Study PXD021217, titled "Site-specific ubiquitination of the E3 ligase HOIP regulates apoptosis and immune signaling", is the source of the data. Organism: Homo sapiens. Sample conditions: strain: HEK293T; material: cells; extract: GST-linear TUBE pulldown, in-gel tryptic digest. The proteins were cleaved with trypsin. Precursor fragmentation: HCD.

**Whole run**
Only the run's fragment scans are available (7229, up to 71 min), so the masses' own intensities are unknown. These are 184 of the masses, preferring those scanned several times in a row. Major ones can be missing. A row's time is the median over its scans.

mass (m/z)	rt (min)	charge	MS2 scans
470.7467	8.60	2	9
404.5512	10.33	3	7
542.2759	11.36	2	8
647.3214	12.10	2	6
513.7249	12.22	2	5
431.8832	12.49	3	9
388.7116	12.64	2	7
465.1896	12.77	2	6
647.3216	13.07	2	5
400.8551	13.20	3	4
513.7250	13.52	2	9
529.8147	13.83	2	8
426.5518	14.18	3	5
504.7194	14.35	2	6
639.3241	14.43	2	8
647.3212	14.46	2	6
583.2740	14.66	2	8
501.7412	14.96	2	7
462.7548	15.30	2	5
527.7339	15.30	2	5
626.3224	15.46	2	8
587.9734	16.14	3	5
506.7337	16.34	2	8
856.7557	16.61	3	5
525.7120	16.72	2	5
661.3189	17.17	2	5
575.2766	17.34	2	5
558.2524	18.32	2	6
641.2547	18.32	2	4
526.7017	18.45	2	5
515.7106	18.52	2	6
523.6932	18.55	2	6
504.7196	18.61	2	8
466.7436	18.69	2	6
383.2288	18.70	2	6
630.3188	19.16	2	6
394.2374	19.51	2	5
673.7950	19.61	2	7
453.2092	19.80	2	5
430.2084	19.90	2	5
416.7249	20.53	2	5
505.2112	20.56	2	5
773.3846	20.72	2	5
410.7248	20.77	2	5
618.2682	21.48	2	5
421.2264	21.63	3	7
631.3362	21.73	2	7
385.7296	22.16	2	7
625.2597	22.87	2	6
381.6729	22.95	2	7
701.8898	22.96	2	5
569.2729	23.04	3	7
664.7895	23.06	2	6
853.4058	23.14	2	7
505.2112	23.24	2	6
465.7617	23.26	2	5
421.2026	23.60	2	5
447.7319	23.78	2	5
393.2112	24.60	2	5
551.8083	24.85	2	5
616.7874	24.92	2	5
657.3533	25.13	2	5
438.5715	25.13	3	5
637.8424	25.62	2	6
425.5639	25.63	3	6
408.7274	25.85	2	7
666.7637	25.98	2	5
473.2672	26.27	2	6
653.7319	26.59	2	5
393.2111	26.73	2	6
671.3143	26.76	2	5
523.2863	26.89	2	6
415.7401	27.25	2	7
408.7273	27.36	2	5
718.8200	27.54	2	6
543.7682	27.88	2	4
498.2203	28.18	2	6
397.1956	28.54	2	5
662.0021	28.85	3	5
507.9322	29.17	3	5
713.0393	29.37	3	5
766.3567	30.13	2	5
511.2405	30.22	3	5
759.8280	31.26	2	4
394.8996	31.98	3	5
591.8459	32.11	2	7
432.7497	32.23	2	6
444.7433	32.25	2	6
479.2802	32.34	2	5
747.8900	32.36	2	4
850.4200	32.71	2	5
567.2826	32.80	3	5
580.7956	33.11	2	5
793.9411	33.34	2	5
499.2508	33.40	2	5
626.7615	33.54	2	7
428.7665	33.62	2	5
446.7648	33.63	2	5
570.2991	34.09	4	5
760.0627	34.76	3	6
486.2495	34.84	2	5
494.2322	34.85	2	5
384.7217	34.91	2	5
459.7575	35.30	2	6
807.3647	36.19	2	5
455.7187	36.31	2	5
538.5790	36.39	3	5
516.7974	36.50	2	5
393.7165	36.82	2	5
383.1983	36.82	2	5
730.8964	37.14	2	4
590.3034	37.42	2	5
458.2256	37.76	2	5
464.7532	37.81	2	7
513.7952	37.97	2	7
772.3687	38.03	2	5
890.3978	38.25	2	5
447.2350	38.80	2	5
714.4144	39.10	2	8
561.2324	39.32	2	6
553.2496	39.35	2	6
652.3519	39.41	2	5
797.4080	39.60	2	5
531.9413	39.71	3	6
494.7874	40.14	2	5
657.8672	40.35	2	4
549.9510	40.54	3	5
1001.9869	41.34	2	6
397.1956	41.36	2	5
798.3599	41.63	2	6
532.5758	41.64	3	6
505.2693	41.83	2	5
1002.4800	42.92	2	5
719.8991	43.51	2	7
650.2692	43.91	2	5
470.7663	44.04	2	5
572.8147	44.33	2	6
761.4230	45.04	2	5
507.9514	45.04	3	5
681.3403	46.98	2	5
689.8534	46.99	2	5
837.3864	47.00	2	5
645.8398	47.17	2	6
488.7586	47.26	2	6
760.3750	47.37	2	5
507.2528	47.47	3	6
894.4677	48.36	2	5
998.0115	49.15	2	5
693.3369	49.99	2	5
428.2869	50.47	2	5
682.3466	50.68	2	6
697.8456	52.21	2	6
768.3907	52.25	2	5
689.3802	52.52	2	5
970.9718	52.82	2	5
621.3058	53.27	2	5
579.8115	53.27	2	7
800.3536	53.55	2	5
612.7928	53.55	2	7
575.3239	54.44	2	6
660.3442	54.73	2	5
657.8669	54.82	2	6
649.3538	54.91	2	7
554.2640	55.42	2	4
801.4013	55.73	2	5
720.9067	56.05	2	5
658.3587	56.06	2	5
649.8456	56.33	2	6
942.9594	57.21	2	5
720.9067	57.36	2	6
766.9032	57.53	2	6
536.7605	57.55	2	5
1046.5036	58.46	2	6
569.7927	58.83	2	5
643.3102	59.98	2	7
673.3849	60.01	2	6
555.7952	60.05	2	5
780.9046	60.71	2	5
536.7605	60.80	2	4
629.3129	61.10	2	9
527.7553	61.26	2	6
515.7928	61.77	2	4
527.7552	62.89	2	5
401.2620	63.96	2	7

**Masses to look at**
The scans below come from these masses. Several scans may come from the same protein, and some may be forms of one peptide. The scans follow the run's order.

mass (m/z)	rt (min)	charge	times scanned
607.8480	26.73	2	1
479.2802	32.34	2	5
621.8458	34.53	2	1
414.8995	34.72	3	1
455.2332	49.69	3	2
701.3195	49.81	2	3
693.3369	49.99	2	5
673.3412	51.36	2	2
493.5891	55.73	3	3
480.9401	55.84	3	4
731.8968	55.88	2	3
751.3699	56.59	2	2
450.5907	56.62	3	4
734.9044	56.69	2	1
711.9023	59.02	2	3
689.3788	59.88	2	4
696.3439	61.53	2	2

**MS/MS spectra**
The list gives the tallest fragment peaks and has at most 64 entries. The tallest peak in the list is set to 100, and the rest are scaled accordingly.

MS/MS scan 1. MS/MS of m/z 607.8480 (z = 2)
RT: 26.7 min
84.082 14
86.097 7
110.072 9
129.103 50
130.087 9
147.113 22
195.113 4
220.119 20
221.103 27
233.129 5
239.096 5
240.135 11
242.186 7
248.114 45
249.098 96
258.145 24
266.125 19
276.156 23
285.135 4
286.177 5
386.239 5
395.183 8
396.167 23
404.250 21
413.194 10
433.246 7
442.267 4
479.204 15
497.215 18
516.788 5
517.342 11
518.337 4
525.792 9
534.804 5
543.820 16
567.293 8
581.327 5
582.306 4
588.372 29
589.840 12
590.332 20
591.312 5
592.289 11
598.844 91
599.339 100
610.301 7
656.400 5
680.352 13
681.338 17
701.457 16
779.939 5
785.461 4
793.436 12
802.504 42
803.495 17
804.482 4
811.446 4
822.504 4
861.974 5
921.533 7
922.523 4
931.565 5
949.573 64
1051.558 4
Top candidate: QHFTIALKEK, very strong, 99%
From: E3 ubiquitin-protein ligase RNF31 (RNF31, Q96EP0)
What each peak is: imm(K-NH3) at 84.082 | imm(L/I) at 86.097 | imm(H) at 110.072 | y1-H2O at 129.103 | y1-NH3 at 130.087 | y1 at 147.113 | internal LK at 242.186 | b2-H2O at 248.114 | b2-NH3 at 249.098 | y2-H2O at 258.145 | b2 at 266.125 | y2 at 276.156 | internal HF at 285.135 | y5-NH3++ at 286.177 | y3-H2O at 386.239 | b3-H2O at 395.183 | b3-NH3 at 396.167 | y3 at 404.250 | b3 at 413.194 | internal FTIA at 433.246 | internal ALKE at 442.267 | b4-NH3 at 497.215 | b9-H2O++ at 525.792 | y9++ at 543.820 | y5 at 588.372 | precursor-H2O++ at 598.844 | precursor-NH3++ at 599.339 | b5-NH3 at 610.301 | b6-H2O at 680.352 | b6-NH3 at 681.338 | y6 at 701.457 | b7-H2O at 793.436 | y7 at 802.504 | b7 at 811.446 | b8-H2O at 921.533 | b8-NH3 at 922.523 | y8-H2O at 931.565 | y8 at 949.573 | b9-NH3 at 1051.558

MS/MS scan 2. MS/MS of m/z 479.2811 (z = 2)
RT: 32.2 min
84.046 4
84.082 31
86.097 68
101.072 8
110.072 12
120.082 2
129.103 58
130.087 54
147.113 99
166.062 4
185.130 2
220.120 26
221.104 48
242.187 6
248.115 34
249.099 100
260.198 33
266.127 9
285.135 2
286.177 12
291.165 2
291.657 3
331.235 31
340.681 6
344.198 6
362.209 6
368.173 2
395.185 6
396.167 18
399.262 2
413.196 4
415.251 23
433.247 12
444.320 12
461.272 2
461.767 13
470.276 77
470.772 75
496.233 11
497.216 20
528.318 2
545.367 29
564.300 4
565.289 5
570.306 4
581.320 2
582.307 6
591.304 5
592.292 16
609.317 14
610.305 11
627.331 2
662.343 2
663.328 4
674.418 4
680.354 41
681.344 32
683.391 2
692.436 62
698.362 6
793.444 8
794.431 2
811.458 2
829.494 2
Relative to scan 1, this peptide measures about 257.13 Da lighter. The peaks in common include that scan's b2, b3, b7 and y1. Shifted by that mass, divided by the ion's charge: that scan's y5 to 331.235 (y3 here), y6 to 444.320 (y4 here), y7 to 545.367 (y5 here), y8 to 692.436 (y6 here), y9++ to 415.251 (y7++ here).
Top candidate: QHFTIALK, very strong, 99%
From: E3 ubiquitin-protein ligase RNF31 (RNF31, Q96EP0)
What each peak is: imm(Q-NH3) at 84.046 | imm(K-NH3) at 84.082 | imm(L/I) at 86.097 | a1 at 101.072 | imm(H) at 110.072 | imm(F) at 120.082 | y1-H2O at 129.103 | y1-NH3 at 130.087 | y1 at 147.113 | internal IA at 185.130 | y2-H2O at 242.187 | b2-H2O at 248.115 | b2-NH3 at 249.099 | y2 at 260.198 | b2 at 266.127 | internal HF at 285.135 | internal TIA at 286.177 | y3 at 331.235 | b6-H2O++ at 340.681 | internal FTI-H2O at 344.198 | internal FTI at 362.209 | b3-H2O at 395.185 | b3-NH3 at 396.167 | internal TIAL at 399.262 | b3 at 413.196 | y7++ at 415.251 | internal FTIA at 433.247 | y4 at 444.320 | precursor-H2O++ at 470.276 | precursor-NH3++ at 470.772 | b4-H2O at 496.233 | b4-NH3 at 497.216 | y5 at 545.367 | b5-H2O at 609.317 | b5-NH3 at 610.305 | b5 at 627.331 | y6-H2O at 674.418 | b6-H2O at 680.354 | b6-NH3 at 681.344 | y6 at 692.436 | b6 at 698.362 | b7-H2O at 793.444 | b7-NH3 at 794.431 | b7 at 811.458 | y7 at 829.494

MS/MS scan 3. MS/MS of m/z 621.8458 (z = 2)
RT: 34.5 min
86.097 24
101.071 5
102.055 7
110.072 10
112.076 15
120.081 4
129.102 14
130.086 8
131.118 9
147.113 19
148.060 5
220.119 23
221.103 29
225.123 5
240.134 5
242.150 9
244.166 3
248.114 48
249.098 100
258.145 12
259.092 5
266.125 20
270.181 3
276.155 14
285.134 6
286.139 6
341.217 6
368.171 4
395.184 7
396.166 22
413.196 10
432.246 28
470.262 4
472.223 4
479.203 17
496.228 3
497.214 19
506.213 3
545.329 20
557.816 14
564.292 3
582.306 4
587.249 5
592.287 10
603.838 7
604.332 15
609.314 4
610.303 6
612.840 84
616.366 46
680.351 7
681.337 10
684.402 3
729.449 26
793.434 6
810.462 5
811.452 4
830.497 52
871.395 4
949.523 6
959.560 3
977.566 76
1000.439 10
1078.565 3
Against scan 1, the neutral mass is about 28.00 Da heavier. The peaks in common include that scan's b2, b3, b7, y1 and y2. Shifted by that mass: scan 1's y3 to 432.246, y5 to 616.366, y6 to 729.449, y7 to 830.497, y8 to 977.566.
Top candidate: QHFTIALK[Formyl]EK, strong, 90%
From: E3 ubiquitin-protein ligase RNF31 (RNF31, Q96EP0)
What each peak is: imm(L/I) at 86.097 | a1 at 101.071 | imm(E) at 102.055 | imm(H) at 110.072 | imm(F) at 120.081 | y1-H2O at 129.102 | y1-NH3 at 130.086 | y1 at 147.113 | b2-H2O at 248.114 | b2-NH3 at 249.098 | y2-H2O at 258.145 | b2 at 266.125 | internal LK[Formyl] at 270.181 | y2 at 276.155 | internal HF at 285.134 | internal K[Formyl]E at 286.139 | internal ALK[Formyl] at 341.217 | b3-H2O at 395.184 | b3-NH3 at 396.166 | b3 at 413.196 | y3 at 432.246 | internal ALK[Formyl]E at 470.262 | b4-H2O at 496.228 | b4-NH3 at 497.214 | y4 at 545.329 | y9++ at 557.816 | b5-H2O at 609.314 | b5-NH3 at 610.303 | precursor-H2O++ at 612.840 | y5 at 616.366 | b6-H2O at 680.351 | b6-NH3 at 681.337 | y6 at 729.449 | b7-H2O at 793.434 | b7 at 811.452 | y7 at 830.497 | b8-H2O at 949.523 | y8-H2O at 959.560 | y8 at 977.566 | b9-H2O at 1078.565

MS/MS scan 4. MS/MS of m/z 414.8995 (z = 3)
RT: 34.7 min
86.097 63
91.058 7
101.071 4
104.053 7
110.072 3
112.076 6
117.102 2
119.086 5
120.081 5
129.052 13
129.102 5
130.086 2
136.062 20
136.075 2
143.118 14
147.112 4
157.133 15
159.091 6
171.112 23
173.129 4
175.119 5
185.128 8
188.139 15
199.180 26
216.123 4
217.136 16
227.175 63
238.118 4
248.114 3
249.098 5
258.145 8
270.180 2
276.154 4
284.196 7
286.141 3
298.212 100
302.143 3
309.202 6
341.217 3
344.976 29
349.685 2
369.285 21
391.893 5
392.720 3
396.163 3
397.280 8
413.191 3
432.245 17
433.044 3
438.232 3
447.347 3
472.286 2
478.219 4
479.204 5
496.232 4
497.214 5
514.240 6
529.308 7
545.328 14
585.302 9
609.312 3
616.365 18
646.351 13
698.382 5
Same neutral mass as scan 3, in a different charge state and at about the same time. Recurring here: scan 3's b3, y1, y2, y3, y4 and y5.
Top candidate: QHFTIALK[Formyl]EK, strong, 90%
From: E3 ubiquitin-protein ligase RNF31 (RNF31, Q96EP0)
What each peak is: imm(L/I) at 86.097 | a1 at 101.071 | imm(H) at 110.072 | imm(F) at 120.081 | y1-H2O at 129.102 | y1-NH3 at 130.086 | y1 at 147.112 | b2-H2O at 248.114 | b2-NH3 at 249.098 | y2-H2O at 258.145 | y2 at 276.154 | internal IAL at 298.212 | internal ALK[Formyl] at 341.217 | b6++ at 349.685 | b3-NH3 at 396.163 | b3 at 413.191 | y3 at 432.245 | b4-H2O at 496.232 | b4-NH3 at 497.214 | b4 at 514.240 | y4 at 545.328 | b5-H2O at 609.312 | y5 at 616.365

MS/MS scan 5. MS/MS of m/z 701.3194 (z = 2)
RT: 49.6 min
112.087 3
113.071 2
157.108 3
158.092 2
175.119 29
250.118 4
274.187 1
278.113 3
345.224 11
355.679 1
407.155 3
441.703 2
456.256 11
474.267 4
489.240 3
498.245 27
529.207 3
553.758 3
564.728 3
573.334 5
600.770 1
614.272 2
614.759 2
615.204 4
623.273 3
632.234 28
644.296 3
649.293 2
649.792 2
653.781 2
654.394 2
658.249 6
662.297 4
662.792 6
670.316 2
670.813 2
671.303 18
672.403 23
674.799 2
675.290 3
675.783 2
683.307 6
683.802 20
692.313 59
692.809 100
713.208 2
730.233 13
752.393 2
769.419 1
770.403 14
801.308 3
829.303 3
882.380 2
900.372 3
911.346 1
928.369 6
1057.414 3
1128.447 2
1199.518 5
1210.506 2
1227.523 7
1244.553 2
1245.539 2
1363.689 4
Top candidate: none found

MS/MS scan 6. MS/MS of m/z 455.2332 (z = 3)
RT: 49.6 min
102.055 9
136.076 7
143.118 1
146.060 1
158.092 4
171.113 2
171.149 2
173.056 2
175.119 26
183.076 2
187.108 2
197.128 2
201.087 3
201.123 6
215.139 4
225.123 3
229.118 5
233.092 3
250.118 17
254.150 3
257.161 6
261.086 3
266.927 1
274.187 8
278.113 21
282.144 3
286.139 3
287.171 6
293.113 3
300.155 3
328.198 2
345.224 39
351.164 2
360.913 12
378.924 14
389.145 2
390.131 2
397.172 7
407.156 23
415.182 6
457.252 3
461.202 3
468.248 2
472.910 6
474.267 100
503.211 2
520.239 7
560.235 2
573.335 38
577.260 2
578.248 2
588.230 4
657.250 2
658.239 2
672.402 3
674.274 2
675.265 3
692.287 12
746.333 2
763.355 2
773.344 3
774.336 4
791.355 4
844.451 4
Top candidate: NYELGDVVEAVR, very strong, 99%
From: E3 ubiquitin-protein ligase RNF31 (RNF31, Q96EP0)
What each peak is: imm(E) at 102.055 | imm(Y) at 136.076 | internal LG-CO at 143.118 | y1-NH3 at 158.092 | internal LG at 171.113 | internal GD at 173.056 | y1 at 175.119 | internal EA-H2O at 183.076 | internal EA at 201.087 | internal VE-CO at 201.123 | internal VE at 229.118 | a2 at 250.118 | y2-NH3 at 257.161 | b2-NH3 at 261.086 | y2 at 274.187 | b2 at 278.113 | internal ELG-H2O at 282.144 | internal LGD at 286.139 | y5++ at 287.171 | internal YE at 293.113 | internal ELG at 300.155 | y3-NH3 at 328.198 | y3 at 345.224 | b3-H2O at 389.145 | b3-NH3 at 390.131 | b3 at 407.156 | internal ELGD at 415.182 | y4 at 474.267 | b4-NH3 at 503.211 | b4 at 520.239 | b5-NH3 at 560.235 | y5 at 573.335 | b5 at 577.260 | y6 at 672.402 | b6-H2O at 674.274 | b6-NH3 at 675.265 | b6 at 692.287 | b7-H2O at 773.344 | b7-NH3 at 774.336 | b7 at 791.355 | y8 at 844.451

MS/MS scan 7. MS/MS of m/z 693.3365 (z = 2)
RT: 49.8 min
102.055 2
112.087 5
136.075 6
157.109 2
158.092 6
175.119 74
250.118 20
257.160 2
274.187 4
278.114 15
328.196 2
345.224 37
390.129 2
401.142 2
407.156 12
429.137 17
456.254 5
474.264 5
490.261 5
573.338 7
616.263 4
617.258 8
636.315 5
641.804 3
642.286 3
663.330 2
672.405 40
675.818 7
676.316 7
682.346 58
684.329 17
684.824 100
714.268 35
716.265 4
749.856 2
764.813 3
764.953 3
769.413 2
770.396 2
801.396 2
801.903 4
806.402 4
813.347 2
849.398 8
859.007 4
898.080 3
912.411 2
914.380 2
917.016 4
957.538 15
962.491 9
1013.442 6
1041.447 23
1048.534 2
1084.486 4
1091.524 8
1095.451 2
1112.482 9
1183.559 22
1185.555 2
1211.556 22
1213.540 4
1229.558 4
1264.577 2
Relative to scan 6, this peptide measures about 21.98 Da heavier. Shared peaks include that scan's b2, y1, y2, y3, y4, y5 and y6. Shifted by that mass: that scan's b3 to 429.137, b6 to 714.268, b7 to 813.347.
Top candidate: NYELGDVVEAVR + a sodium ion in place of a proton (+21.982 Da) (site open), strong, 90%
From: E3 ubiquitin-protein ligase RNF31 (RNF31, Q96EP0)
What each peak is: imm(E) at 102.055 | imm(R-NH3) at 112.087 | imm(Y) at 136.075 | y1-H2O at 157.109 | y1-NH3 at 158.092 | y1 at 175.119 | a2 at 250.118 | y2-NH3 at 257.160 | y2 at 274.187 | b2 at 278.114 | y3-NH3 at 328.196 | y3 at 345.224 | a3 at 401.142 | b3 at 429.137 | y4-H2O at 456.254 | y4 at 474.264 | y5 at 573.338 | y11++ at 636.315 | y6 at 672.405 | precursor-H2O++ at 684.329 | precursor-NH3++ at 684.824 | b6 at 714.268 | y7-H2O at 769.413 | y7-NH3 at 770.396 | b7 at 813.347 | b8 at 912.411 | y9 at 957.538 | b9 at 1041.447 | a10 at 1084.486 | y10-NH3 at 1091.524 | b10-NH3 at 1095.451 | b10 at 1112.482 | a11 at 1183.559 | b11 at 1211.556

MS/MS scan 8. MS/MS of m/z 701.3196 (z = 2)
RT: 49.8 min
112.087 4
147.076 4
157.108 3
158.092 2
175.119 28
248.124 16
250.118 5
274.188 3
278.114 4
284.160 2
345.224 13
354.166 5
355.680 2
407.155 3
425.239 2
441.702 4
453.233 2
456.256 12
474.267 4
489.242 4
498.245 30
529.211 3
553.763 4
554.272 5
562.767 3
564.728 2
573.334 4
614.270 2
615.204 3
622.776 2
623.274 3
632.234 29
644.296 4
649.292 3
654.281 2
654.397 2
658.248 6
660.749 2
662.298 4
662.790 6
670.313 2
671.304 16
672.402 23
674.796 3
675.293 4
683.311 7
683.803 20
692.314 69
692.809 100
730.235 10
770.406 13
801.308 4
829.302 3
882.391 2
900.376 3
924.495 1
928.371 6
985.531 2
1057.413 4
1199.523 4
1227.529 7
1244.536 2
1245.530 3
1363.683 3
Against scan 6, this peptide measures about 37.95 Da heavier. Shared peaks include that scan's b2, b3, y1, y2, y3, y4, y5 and y6. Moved by the same mass: scan 6's b6 to 730.235, b7 to 829.302, y8 to 882.391.
Top candidate: NYELGDVVEAVR with a calcium ion in place of two protons (+37.947 Da) (unlocalised), strong, 90%
From: E3 ubiquitin-protein ligase RNF31 (RNF31, Q96EP0)
What each peak is: imm(R-NH3) at 112.087 | y1-H2O at 157.108 | y1-NH3 at 158.092 | y1 at 175.119 | a2 at 250.118 | y2 at 274.188 | b2 at 278.114 | y3 at 345.224 | b3 at 407.155 | y8++ at 441.702 | y4-H2O at 456.256 | y4 at 474.267 | y9-H2O++ at 489.242 | y9++ at 498.245 | y10-H2O++ at 553.763 | y10++ at 562.767 | y5 at 573.334 | y11++ at 644.296 | y6-H2O at 654.397 | y6 at 672.402 | precursor-H2O++ at 692.314 | precursor-NH3++ at 692.809 | b6 at 730.235 | a7 at 801.308 | b7 at 829.302 | y8 at 882.391 | a8 at 900.376 | b8 at 928.371 | b9 at 1057.413 | a11 at 1199.523 | b11 at 1227.529

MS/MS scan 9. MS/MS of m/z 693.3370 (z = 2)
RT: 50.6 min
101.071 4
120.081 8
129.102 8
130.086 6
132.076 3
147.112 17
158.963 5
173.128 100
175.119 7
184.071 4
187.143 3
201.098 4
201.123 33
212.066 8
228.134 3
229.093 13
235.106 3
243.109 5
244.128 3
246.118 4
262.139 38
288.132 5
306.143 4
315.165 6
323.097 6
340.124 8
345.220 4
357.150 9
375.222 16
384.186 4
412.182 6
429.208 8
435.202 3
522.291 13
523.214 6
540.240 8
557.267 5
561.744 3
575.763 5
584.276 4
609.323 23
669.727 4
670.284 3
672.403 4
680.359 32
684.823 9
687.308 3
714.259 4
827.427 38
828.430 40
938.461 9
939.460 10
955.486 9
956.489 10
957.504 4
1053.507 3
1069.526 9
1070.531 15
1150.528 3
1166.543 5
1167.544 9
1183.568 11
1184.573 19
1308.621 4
Top candidate: no confident match

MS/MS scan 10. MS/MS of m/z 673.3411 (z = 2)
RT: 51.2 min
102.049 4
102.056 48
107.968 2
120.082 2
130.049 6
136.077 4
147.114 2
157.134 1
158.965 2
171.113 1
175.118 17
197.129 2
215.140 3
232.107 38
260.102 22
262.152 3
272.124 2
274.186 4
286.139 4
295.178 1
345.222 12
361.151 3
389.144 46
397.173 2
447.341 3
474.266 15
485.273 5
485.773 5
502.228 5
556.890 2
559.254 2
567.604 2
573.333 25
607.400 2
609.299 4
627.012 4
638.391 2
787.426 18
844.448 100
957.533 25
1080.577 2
Top candidate: no reliable match

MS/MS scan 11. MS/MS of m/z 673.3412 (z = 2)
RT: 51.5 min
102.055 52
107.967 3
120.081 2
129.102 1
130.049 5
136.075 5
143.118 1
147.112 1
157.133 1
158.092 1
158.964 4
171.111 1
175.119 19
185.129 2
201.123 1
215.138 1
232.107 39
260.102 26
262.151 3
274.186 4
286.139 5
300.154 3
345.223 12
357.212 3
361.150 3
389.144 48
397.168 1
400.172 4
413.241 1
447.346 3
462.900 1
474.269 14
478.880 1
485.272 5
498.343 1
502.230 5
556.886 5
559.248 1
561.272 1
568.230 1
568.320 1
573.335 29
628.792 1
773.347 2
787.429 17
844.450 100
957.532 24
Top candidate: not identified

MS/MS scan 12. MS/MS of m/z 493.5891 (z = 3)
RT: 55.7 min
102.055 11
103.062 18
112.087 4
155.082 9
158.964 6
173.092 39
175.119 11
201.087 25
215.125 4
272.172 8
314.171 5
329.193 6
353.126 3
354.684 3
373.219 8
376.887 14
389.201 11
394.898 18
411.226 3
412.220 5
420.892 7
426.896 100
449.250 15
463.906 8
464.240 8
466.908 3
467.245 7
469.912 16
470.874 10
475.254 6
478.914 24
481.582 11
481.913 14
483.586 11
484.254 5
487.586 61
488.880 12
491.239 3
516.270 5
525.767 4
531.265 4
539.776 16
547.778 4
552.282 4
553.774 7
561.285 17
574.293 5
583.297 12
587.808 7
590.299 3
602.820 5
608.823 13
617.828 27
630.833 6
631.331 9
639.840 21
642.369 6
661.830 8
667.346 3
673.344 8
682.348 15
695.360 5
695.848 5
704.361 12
Top candidate: AELALSLLQETPR, carrying a calcium ion in place of two protons (+37.947 Da) at an undetermined site, strong, 90%
From: E3 ubiquitin-protein ligase RNF31 (RNF31, Q96EP0)
What each peak is: imm(E) at 102.055 | imm(R-NH3) at 112.087 | a2 at 173.092 | y1 at 175.119 | b2 at 201.087 | y2 at 272.172 | b3 at 314.171 | y3 at 373.219 | y10+++ at 389.201 | y11+++ at 426.896 | y12+++ at 469.912 | precursor-H2O+++ at 487.586 | y8++ at 491.239 | y9++ at 547.778 | y10-H2O++ at 574.293 | y10++ at 583.297 | y11-H2O++ at 630.833 | y11-NH3++ at 631.331 | y11++ at 639.840 | y12-H2O++ at 695.360 | y12-NH3++ at 695.848 | y12++ at 704.361

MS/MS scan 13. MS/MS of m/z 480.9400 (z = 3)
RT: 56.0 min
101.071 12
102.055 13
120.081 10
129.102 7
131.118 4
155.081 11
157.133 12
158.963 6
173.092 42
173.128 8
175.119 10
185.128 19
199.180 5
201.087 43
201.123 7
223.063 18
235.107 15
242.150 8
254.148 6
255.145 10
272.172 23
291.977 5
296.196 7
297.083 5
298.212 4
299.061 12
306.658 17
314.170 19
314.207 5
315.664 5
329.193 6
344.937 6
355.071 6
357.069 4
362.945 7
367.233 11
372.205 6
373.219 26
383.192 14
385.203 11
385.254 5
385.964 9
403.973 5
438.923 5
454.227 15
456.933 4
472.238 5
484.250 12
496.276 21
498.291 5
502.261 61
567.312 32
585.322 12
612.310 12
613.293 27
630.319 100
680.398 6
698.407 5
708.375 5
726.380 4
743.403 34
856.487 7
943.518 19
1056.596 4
Compared with scan 12, this peptide measures about 37.95 Da lighter. Recurring here: that scan's b2, b3, y1, y2 and y3.
Top candidate: AELALSLLQETPR, very strong, 99%
From: E3 ubiquitin-protein ligase RNF31 (RNF31, Q96EP0)
What each peak is: imm(Q) at 101.071 | imm(E) at 102.055 | internal LA-CO at 157.133 | a2 at 173.092 | internal LS-CO at 173.128 | y1 at 175.119 | internal LA at 185.128 | b2 at 201.087 | internal LS at 201.123 | internal LQ at 242.150 | y2-NH3 at 255.145 | y2 at 272.172 | internal LSL-H2O at 296.196 | internal LAL at 298.212 | y5-H2O++ at 306.658 | b3 at 314.170 | internal LSL at 314.207 | y5++ at 315.664 | y6++ at 372.205 | y3 at 373.219 | b4 at 385.203 | internal LQET at 472.238 | y4-H2O at 484.250 | b5 at 498.291 | y4 at 502.261 | b6-H2O at 567.312 | b6 at 585.322 | y5-H2O at 612.310 | y5-NH3 at 613.293 | y5 at 630.319 | b7-H2O at 680.398 | b7 at 698.407 | y6-NH3 at 726.380 | y6 at 743.403 | y7 at 856.487 | y8 at 943.518 | y9 at 1056.596

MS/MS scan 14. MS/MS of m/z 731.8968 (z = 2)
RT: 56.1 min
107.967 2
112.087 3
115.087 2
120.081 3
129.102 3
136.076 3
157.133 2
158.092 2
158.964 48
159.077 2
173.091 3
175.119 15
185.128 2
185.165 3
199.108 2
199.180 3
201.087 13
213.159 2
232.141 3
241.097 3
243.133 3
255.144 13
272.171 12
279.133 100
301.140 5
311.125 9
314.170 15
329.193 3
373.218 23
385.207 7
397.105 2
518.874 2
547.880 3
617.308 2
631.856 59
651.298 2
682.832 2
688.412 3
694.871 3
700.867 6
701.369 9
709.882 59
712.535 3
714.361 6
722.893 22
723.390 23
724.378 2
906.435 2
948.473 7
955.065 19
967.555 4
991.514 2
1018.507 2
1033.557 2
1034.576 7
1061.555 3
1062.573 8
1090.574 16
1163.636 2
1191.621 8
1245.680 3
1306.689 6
Against scan 13, the neutral mass is about 21.98 Da heavier. Recurring here: scan 13's b2, b3, b4, y1, y2 and y3.
Top candidate: AELALSLLQETPR + a sodium ion in place of a proton (+21.982 Da) (site open), strong, 90%
From: E3 ubiquitin-protein ligase RNF31 (RNF31, Q96EP0)
What each peak is: imm(R-NH3) at 112.087 | internal LA-CO at 157.133 | y1-NH3 at 158.092 | a2 at 173.091 | y1 at 175.119 | internal LA at 185.128 | internal TP at 199.108 | b2 at 201.087 | internal EL at 243.133 | y2-NH3 at 255.144 | y2 at 272.171 | b3 at 314.170 | y3 at 373.218 | b4 at 385.207 | y11++ at 631.856 | precursor-H2O++ at 722.893 | precursor-H2O++ iso1 at 723.390 | y8-NH3 at 948.473 | y9-NH3 at 1061.555 | a10 at 1062.573 | b10 at 1090.574 | b11 at 1191.621 | y11-NH3 at 1245.680

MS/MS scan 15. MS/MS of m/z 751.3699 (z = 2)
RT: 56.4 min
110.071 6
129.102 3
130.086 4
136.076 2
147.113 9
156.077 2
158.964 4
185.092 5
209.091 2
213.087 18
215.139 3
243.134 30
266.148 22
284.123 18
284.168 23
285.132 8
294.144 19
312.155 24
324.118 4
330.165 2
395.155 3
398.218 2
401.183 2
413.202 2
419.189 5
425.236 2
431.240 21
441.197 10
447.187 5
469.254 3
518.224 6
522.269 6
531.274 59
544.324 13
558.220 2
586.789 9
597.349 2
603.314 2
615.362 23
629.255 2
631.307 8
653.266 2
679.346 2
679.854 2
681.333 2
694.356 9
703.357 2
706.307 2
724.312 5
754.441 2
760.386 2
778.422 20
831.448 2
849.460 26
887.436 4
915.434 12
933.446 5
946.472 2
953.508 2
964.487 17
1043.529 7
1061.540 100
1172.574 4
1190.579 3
Top candidate: ES[Dehydrated]LEPDAYALFHK, weak, 40%; else E[Dehydrated]SLEPDAYALFHK, very weak, 25%; else ESLE[Dehydrated]PDAYALFHK, very weak, 25%
These differ only in where the modification sits.
From: E3 ubiquitin-protein ligase RNF31 (RNF31, Q96EP0)
What each peak is, taking the likeliest candidate: imm(H) at 110.071 | y1-H2O at 129.102 | y1-NH3 at 130.086 | imm(Y) at 136.076 | y1 at 147.113 | internal PD-CO at 185.092 | internal PD at 213.087 | internal LE-CO at 215.139 | internal LE at 243.134 | internal PDA at 284.123 | y2 at 284.168 | internal FH at 285.132 | b3-H2O at 294.144 | b3 at 312.155 | internal LFH at 398.218 | a4 at 413.202 | y7++ at 425.236 | y3 at 431.240 | b4 at 441.197 | internal PDAY at 447.187 | internal ALFH at 469.254 | internal PDAYA at 518.224 | y9-H2O++ at 522.269 | y9++ at 531.274 | y4 at 544.324 | y10-H2O++ at 586.789 | y5 at 615.362 | internal PDAYAL at 631.307 | b7-H2O at 706.307 | b7 at 724.312 | y6 at 778.422 | y7 at 849.460 | y8-H2O at 946.472 | y8 at 964.487 | y9-H2O at 1043.529 | y9 at 1061.540 | y10-H2O at 1172.574 | y10 at 1190.579

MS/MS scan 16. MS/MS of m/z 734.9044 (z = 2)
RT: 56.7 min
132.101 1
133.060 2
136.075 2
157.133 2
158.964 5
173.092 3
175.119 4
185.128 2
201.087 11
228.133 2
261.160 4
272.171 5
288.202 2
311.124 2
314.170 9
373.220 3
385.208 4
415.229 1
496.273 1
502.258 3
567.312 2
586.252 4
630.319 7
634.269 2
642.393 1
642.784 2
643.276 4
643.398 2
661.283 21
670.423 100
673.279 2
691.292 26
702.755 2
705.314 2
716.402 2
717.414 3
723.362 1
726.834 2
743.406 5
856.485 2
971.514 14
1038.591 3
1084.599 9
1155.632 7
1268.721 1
Relative to scan 13, the neutral mass is about 28.00 Da heavier. Recurring here: that scan's b4, y1, y2, y3, y4, y5, y6 and y7. Moved by the same mass: that scan's y8 to 971.514, y9 to 1084.599.
Top candidate: AELALS[Formyl]LLQETPR, strong, 90%
From: E3 ubiquitin-protein ligase RNF31 (RNF31, Q96EP0)
What each peak is: a2 at 173.092 | y1 at 175.119 | b2 at 201.087 | y2 at 272.171 | b3 at 314.170 | y3 at 373.220 | b4 at 385.208 | y4 at 502.258 | y5 at 630.319 | y6 at 743.406 | y7 at 856.485 | y8 at 971.514 | y9 at 1084.599 | y10 at 1155.632 | y11 at 1268.721

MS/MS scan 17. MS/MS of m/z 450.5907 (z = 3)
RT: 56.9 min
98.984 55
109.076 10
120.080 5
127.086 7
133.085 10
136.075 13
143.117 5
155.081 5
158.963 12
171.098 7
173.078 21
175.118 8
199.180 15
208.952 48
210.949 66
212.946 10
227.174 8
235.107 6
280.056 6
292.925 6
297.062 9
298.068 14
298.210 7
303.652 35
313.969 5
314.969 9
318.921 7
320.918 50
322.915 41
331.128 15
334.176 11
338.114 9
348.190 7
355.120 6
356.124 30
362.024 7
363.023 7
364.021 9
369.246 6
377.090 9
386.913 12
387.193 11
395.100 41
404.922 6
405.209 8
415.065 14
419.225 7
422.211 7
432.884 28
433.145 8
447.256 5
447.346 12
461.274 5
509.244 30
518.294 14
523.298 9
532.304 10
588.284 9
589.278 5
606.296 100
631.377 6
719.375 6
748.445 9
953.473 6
Top candidate: LLAVYALPSW[Trp->Kynurenin]GR, strong, 85%
From: E3 ubiquitin-protein ligase RNF31 (RNF31, Q96EP0)
What each peak is: imm(Y) at 136.075 | y1 at 175.118 | a2 at 199.180 | b2 at 227.174 | b3 at 298.210 | y5++ at 303.652 | internal AVY at 334.176 | internal YAL at 348.190 | internal AVYA at 405.209 | y3 at 422.211 | internal LAVY at 447.256 | y4 at 509.244 | y5-H2O at 588.284 | y5 at 606.296 | b6 at 631.377 | y6 at 719.375 | y8 at 953.473

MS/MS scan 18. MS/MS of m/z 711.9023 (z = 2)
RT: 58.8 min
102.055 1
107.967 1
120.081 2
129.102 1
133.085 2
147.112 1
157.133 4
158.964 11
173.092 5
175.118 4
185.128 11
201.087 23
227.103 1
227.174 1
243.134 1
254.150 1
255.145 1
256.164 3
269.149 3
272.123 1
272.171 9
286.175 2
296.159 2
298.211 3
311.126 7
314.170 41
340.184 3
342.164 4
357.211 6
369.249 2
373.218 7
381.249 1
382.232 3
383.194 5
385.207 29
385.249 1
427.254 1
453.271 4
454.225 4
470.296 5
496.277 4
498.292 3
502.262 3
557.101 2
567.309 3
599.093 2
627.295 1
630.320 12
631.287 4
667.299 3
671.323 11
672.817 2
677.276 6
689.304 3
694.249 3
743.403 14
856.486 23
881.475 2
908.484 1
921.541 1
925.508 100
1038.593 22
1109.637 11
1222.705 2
Against scan 13, the neutral mass is about 18.01 Da lighter. Recurring here: that scan's b5, y1, y2, y3, y4, y5, y6 and y7. Shifted by that mass: scan 13's b6 to 567.309, y8 to 925.508, y9 to 1038.593.
Top candidate: AELALS[Dehydrated]LLQETPR, strong, 90%
From: E3 ubiquitin-protein ligase RNF31 (RNF31, Q96EP0)
What each peak is: imm(E) at 102.055 | internal LA-CO at 157.133 | a2 at 173.092 | y1 at 175.118 | internal LA at 185.128 | b2 at 201.087 | internal LL at 227.174 | internal EL at 243.134 | internal ALS[Dehydrated] at 254.150 | y2-NH3 at 255.145 | y2 at 272.171 | a3 at 286.175 | b3-H2O at 296.159 | internal LAL at 298.211 | b3 at 314.170 | a4 at 357.211 | y3 at 373.218 | b4 at 385.207 | internal ELAL at 427.254 | a5 at 470.296 | b5 at 498.292 | y4 at 502.262 | b6 at 567.309 | y5 at 630.320 | y6 at 743.403 | y7 at 856.486 | y8-NH3 at 908.484 | b9 at 921.541 | y8 at 925.508 | y9 at 1038.593 | y10 at 1109.637 | y11 at 1222.705

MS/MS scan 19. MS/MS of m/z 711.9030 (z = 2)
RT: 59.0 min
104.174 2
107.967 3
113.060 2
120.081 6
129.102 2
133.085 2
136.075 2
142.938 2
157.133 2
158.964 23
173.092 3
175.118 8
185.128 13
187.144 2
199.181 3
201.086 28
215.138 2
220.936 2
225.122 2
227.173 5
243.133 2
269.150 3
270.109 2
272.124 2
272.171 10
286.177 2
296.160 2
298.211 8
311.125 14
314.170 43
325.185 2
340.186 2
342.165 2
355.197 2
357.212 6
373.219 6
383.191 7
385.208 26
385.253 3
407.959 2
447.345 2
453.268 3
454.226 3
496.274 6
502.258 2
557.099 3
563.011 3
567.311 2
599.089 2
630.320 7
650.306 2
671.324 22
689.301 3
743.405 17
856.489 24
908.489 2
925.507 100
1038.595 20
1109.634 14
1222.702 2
The same precursor as scan 18 and at about the same time. The peaks in common include scan 18's y4, y5, y6, y7, y8, y9, y10 and y11.
Top candidate: AELALS[Dehydrated]LLQETPR, strong, 90%
From: E3 ubiquitin-protein ligase RNF31 (RNF31, Q96EP0)
What each peak is: internal LA-CO at 157.133 | a2 at 173.092 | y1 at 175.118 | internal LA at 185.128 | internal LL-CO at 199.181 | b2 at 201.086 | internal EL-CO at 215.138 | internal EL-H2O at 225.122 | internal LL at 227.173 | internal EL at 243.133 | y2 at 272.171 | a3 at 286.177 | b3-H2O at 296.160 | internal LAL at 298.211 | b3 at 314.170 | a4 at 357.212 | y3 at 373.219 | b4 at 385.208 | y4 at 502.258 | b6 at 567.311 | y5 at 630.320 | y6 at 743.405 | y7 at 856.489 | y8-NH3 at 908.489 | y8 at 925.507 | y9 at 1038.595 | y10 at 1109.634 | y11 at 1222.702

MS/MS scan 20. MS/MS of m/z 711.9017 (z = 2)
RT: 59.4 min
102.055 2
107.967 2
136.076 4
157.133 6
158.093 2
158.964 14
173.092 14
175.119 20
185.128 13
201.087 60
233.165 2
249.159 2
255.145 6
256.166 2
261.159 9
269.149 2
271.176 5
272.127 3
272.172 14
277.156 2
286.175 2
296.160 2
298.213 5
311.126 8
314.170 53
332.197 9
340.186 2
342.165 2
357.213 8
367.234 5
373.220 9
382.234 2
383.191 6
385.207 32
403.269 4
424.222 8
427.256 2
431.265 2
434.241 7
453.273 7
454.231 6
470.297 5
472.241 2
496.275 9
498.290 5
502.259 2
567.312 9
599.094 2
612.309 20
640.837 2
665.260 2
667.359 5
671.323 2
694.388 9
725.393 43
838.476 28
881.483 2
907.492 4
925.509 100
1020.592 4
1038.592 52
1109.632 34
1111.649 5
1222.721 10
The same precursor as scan 18. A modification may sit on another residue here, which would move the fragments between the two sites. The peaks in common include scan 18's b5, y1, y2, y3, y8, y9, y10 and y11.
Top candidate: AELALSLLQE[Dehydrated]TPR, moderate, 65%
From: E3 ubiquitin-protein ligase RNF31 (RNF31, Q96EP0), if the peptide is right
What each peak is: imm(E) at 102.055 | internal LA-CO at 157.133 | y1-NH3 at 158.093 | a2 at 173.092 | y1 at 175.119 | internal LA at 185.128 | b2 at 201.087 | y2-NH3 at 255.145 | y2 at 272.172 | a3 at 286.175 | b3-H2O at 296.160 | internal LAL at 298.213 | b3 at 314.170 | a4 at 357.213 | y3 at 373.220 | b4 at 385.207 | internal ELAL at 427.256 | internal LQE[Dehydrated]T at 454.231 | a5 at 470.297 | b5 at 498.290 | b6-H2O at 567.312 | y5 at 612.309 | y6 at 725.393 | y7 at 838.476 | y8-H2O at 907.492 | y8 at 925.509 | y9 at 1038.592 | y10 at 1109.632 | y11 at 1222.721

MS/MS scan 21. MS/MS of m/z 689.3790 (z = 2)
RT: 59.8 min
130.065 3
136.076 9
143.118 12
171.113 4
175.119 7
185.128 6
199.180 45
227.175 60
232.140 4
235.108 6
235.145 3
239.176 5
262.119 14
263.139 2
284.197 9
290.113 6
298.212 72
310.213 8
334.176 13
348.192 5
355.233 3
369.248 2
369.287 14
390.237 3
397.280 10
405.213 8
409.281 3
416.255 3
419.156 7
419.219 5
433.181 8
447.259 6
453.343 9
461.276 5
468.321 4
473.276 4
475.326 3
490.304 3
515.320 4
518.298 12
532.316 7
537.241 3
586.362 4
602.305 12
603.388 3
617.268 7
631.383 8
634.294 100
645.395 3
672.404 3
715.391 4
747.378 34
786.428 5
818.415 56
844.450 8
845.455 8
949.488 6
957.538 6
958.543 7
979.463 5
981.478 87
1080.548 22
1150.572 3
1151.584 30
Against scan 17, this peptide measures about 27.99 Da heavier. The peaks in common include that scan's b2, b3, b6 and y1. Moved by the same mass: that scan's y4 to 537.241, y5 to 634.294, y6 to 747.378, y8 to 981.478.
Top candidate: LLAVYALPSW[Dioxidation]GR, strong, 90%
From: E3 ubiquitin-protein ligase RNF31 (RNF31, Q96EP0)
What each peak is: imm(Y) at 136.076 | internal AV-CO at 143.118 | internal AV at 171.113 | y1 at 175.119 | internal LA at 185.128 | a2 at 199.180 | b2 at 227.175 | y2 at 232.140 | internal YA at 235.108 | internal VY-CO at 235.145 | internal VY at 263.139 | internal LAV at 284.197 | b3 at 298.212 | internal AVY at 334.176 | internal YAL at 348.192 | a4 at 369.287 | b4 at 397.280 | internal AVYA at 405.213 | y3-NH3 at 433.181 | internal LAVY at 447.259 | y4 at 537.241 | a6 at 603.388 | y5-NH3 at 617.268 | b6 at 631.383 | y5 at 634.294 | y6 at 747.378 | y7 at 818.415 | y8 at 981.478 | y9 at 1080.548 | y10 at 1151.584

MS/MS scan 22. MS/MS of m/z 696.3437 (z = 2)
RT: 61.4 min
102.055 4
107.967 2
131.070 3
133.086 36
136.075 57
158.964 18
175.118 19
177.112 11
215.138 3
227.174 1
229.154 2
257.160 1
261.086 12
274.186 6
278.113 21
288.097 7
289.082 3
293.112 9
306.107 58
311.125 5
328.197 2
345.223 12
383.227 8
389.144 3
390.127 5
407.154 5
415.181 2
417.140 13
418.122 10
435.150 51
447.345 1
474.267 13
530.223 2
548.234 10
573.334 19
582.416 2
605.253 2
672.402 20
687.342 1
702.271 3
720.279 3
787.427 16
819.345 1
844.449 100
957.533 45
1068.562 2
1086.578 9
Compared with scan 6, this peptide measures about 28.00 Da heavier. The peaks in common include that scan's y1, y2, y3, y4, y5, y6 and y8. Shifted by that mass: scan 6's b2 to 306.107, b3 to 435.150, b4 to 548.234, b5 to 605.253, b6 to 720.279.
Top candidate: [Formyl]-NYELGDVVEAVR, moderate, 70%
From: E3 ubiquitin-protein ligase RNF31 (RNF31, Q96EP0), if the peptide is right
What each peak is: imm(E) at 102.055 | imm(Y) at 136.075 | y1 at 175.118 | y2-NH3 at 257.160 | y2 at 274.186 | a2 at 278.113 | b2-H2O at 288.097 | b2-NH3 at 289.082 | internal YE at 293.112 | b2 at 306.107 | y3-NH3 at 328.197 | y3 at 345.223 | a3 at 407.154 | internal ELGD at 415.181 | b3-H2O at 417.140 | b3-NH3 at 418.122 | b3 at 435.150 | y4 at 474.267 | b4-H2O at 530.223 | b4 at 548.234 | y5 at 573.334 | b5 at 605.253 | y6 at 672.402 | precursor-H2O++ at 687.342 | b6-H2O at 702.271 | b6 at 720.279 | y7 at 787.427 | b7 at 819.345 | y8 at 844.449 | y9 at 957.533 | y10-H2O at 1068.562 | y10 at 1086.578

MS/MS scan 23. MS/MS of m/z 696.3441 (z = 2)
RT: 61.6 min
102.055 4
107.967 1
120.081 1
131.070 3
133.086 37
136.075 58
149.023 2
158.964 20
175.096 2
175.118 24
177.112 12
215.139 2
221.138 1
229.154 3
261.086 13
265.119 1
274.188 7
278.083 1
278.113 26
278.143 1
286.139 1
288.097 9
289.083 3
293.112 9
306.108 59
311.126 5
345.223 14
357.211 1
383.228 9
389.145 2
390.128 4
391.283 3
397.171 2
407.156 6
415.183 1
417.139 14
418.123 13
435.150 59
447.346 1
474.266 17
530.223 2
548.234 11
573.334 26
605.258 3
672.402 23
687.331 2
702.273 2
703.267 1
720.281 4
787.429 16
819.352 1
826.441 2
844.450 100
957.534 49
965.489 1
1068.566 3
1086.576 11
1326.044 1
Against scan 6, the neutral mass is about 28.00 Da heavier. Recurring here: that scan's y1, y2, y3, y4, y5, y6 and y8. Shifted by that mass: scan 6's b2 to 306.108, b3 to 435.150, b4 to 548.234, b5 to 605.258, b6 to 720.281.
Top candidate: [Formyl]-NYELGDVVEAVR, weak, 60%
From: E3 ubiquitin-protein ligase RNF31 (RNF31, Q96EP0), if the peptide is right
What each peak is: imm(E) at 102.055 | imm(Y) at 136.075 | y1 at 175.118 | internal YE-CO at 265.119 | y2 at 274.188 | a2 at 278.113 | internal LGD at 286.139 | b2-H2O at 288.097 | b2-NH3 at 289.083 | internal YE at 293.112 | b2 at 306.108 | y3 at 345.223 | a3 at 407.156 | internal ELGD at 415.183 | b3-H2O at 417.139 | b3-NH3 at 418.123 | b3 at 435.150 | y4 at 474.266 | b4-H2O at 530.223 | b4 at 548.234 | y5 at 573.334 | b5 at 605.258 | y6 at 672.402 | precursor-H2O++ at 687.331 | b6-H2O at 702.273 | b6 at 720.281 | y7 at 787.429 | b7 at 819.352 | y8-H2O at 826.441 | y8 at 844.450 | y9 at 957.534 | y10-H2O at 1068.566 | y10 at 1086.576

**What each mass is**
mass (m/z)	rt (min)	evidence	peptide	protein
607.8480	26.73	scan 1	QHFTIALKEK	RNF31
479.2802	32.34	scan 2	QHFTIALK	RNF31
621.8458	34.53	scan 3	QHFTIALK[Formyl]EK	RNF31
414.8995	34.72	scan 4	QHFTIALK[Formyl]EK	RNF31
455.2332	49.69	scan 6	NYELGDVVEAVR	RNF31
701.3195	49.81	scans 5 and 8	NYELGDVVEAVR plus a calcium ion in place of two protons (+37.947 Da), site not determined	RNF31
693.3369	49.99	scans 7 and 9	NYELGDVVEAVR with a sodium ion in place of a proton (+21.982 Da); the site is not settled	RNF31
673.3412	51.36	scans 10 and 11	unassigned	-
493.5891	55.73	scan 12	AELALSLLQETPR plus a calcium ion in place of two protons (+37.947 Da), site not determined	RNF31
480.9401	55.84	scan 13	AELALSLLQETPR	RNF31
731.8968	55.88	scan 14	AELALSLLQETPR plus a sodium ion in place of a proton (+21.982 Da), site not determined	RNF31
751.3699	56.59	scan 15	ES[Dehydrated]LEPDAYALFHK (site uncertain)	RNF31
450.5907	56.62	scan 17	LLAVYALPSW[Trp->Kynurenin]GR	RNF31
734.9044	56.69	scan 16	AELALS[Formyl]LLQETPR	RNF31
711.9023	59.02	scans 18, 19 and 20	AELALS[Dehydrated]LLQETPR	RNF31
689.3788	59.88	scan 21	LLAVYALPSW[Dioxidation]GR	RNF31
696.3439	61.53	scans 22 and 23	[Formyl]-NYELGDVVEAVR (uncertain)	RNF31, if the peptide is right

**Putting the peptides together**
- Scans 1, 2, 3, 4, 6, 7, 8, 12, 13, 14, 15, 16, 17, 18, 19 and 21: 6 peptides of E3 ubiquitin-protein ligase RNF31 (RNF31, Q96EP0). These scans cover residues 647-683, 728-737 and 771-783 of its 1072 residues. Scans 20, 22 and 23 may belong here too.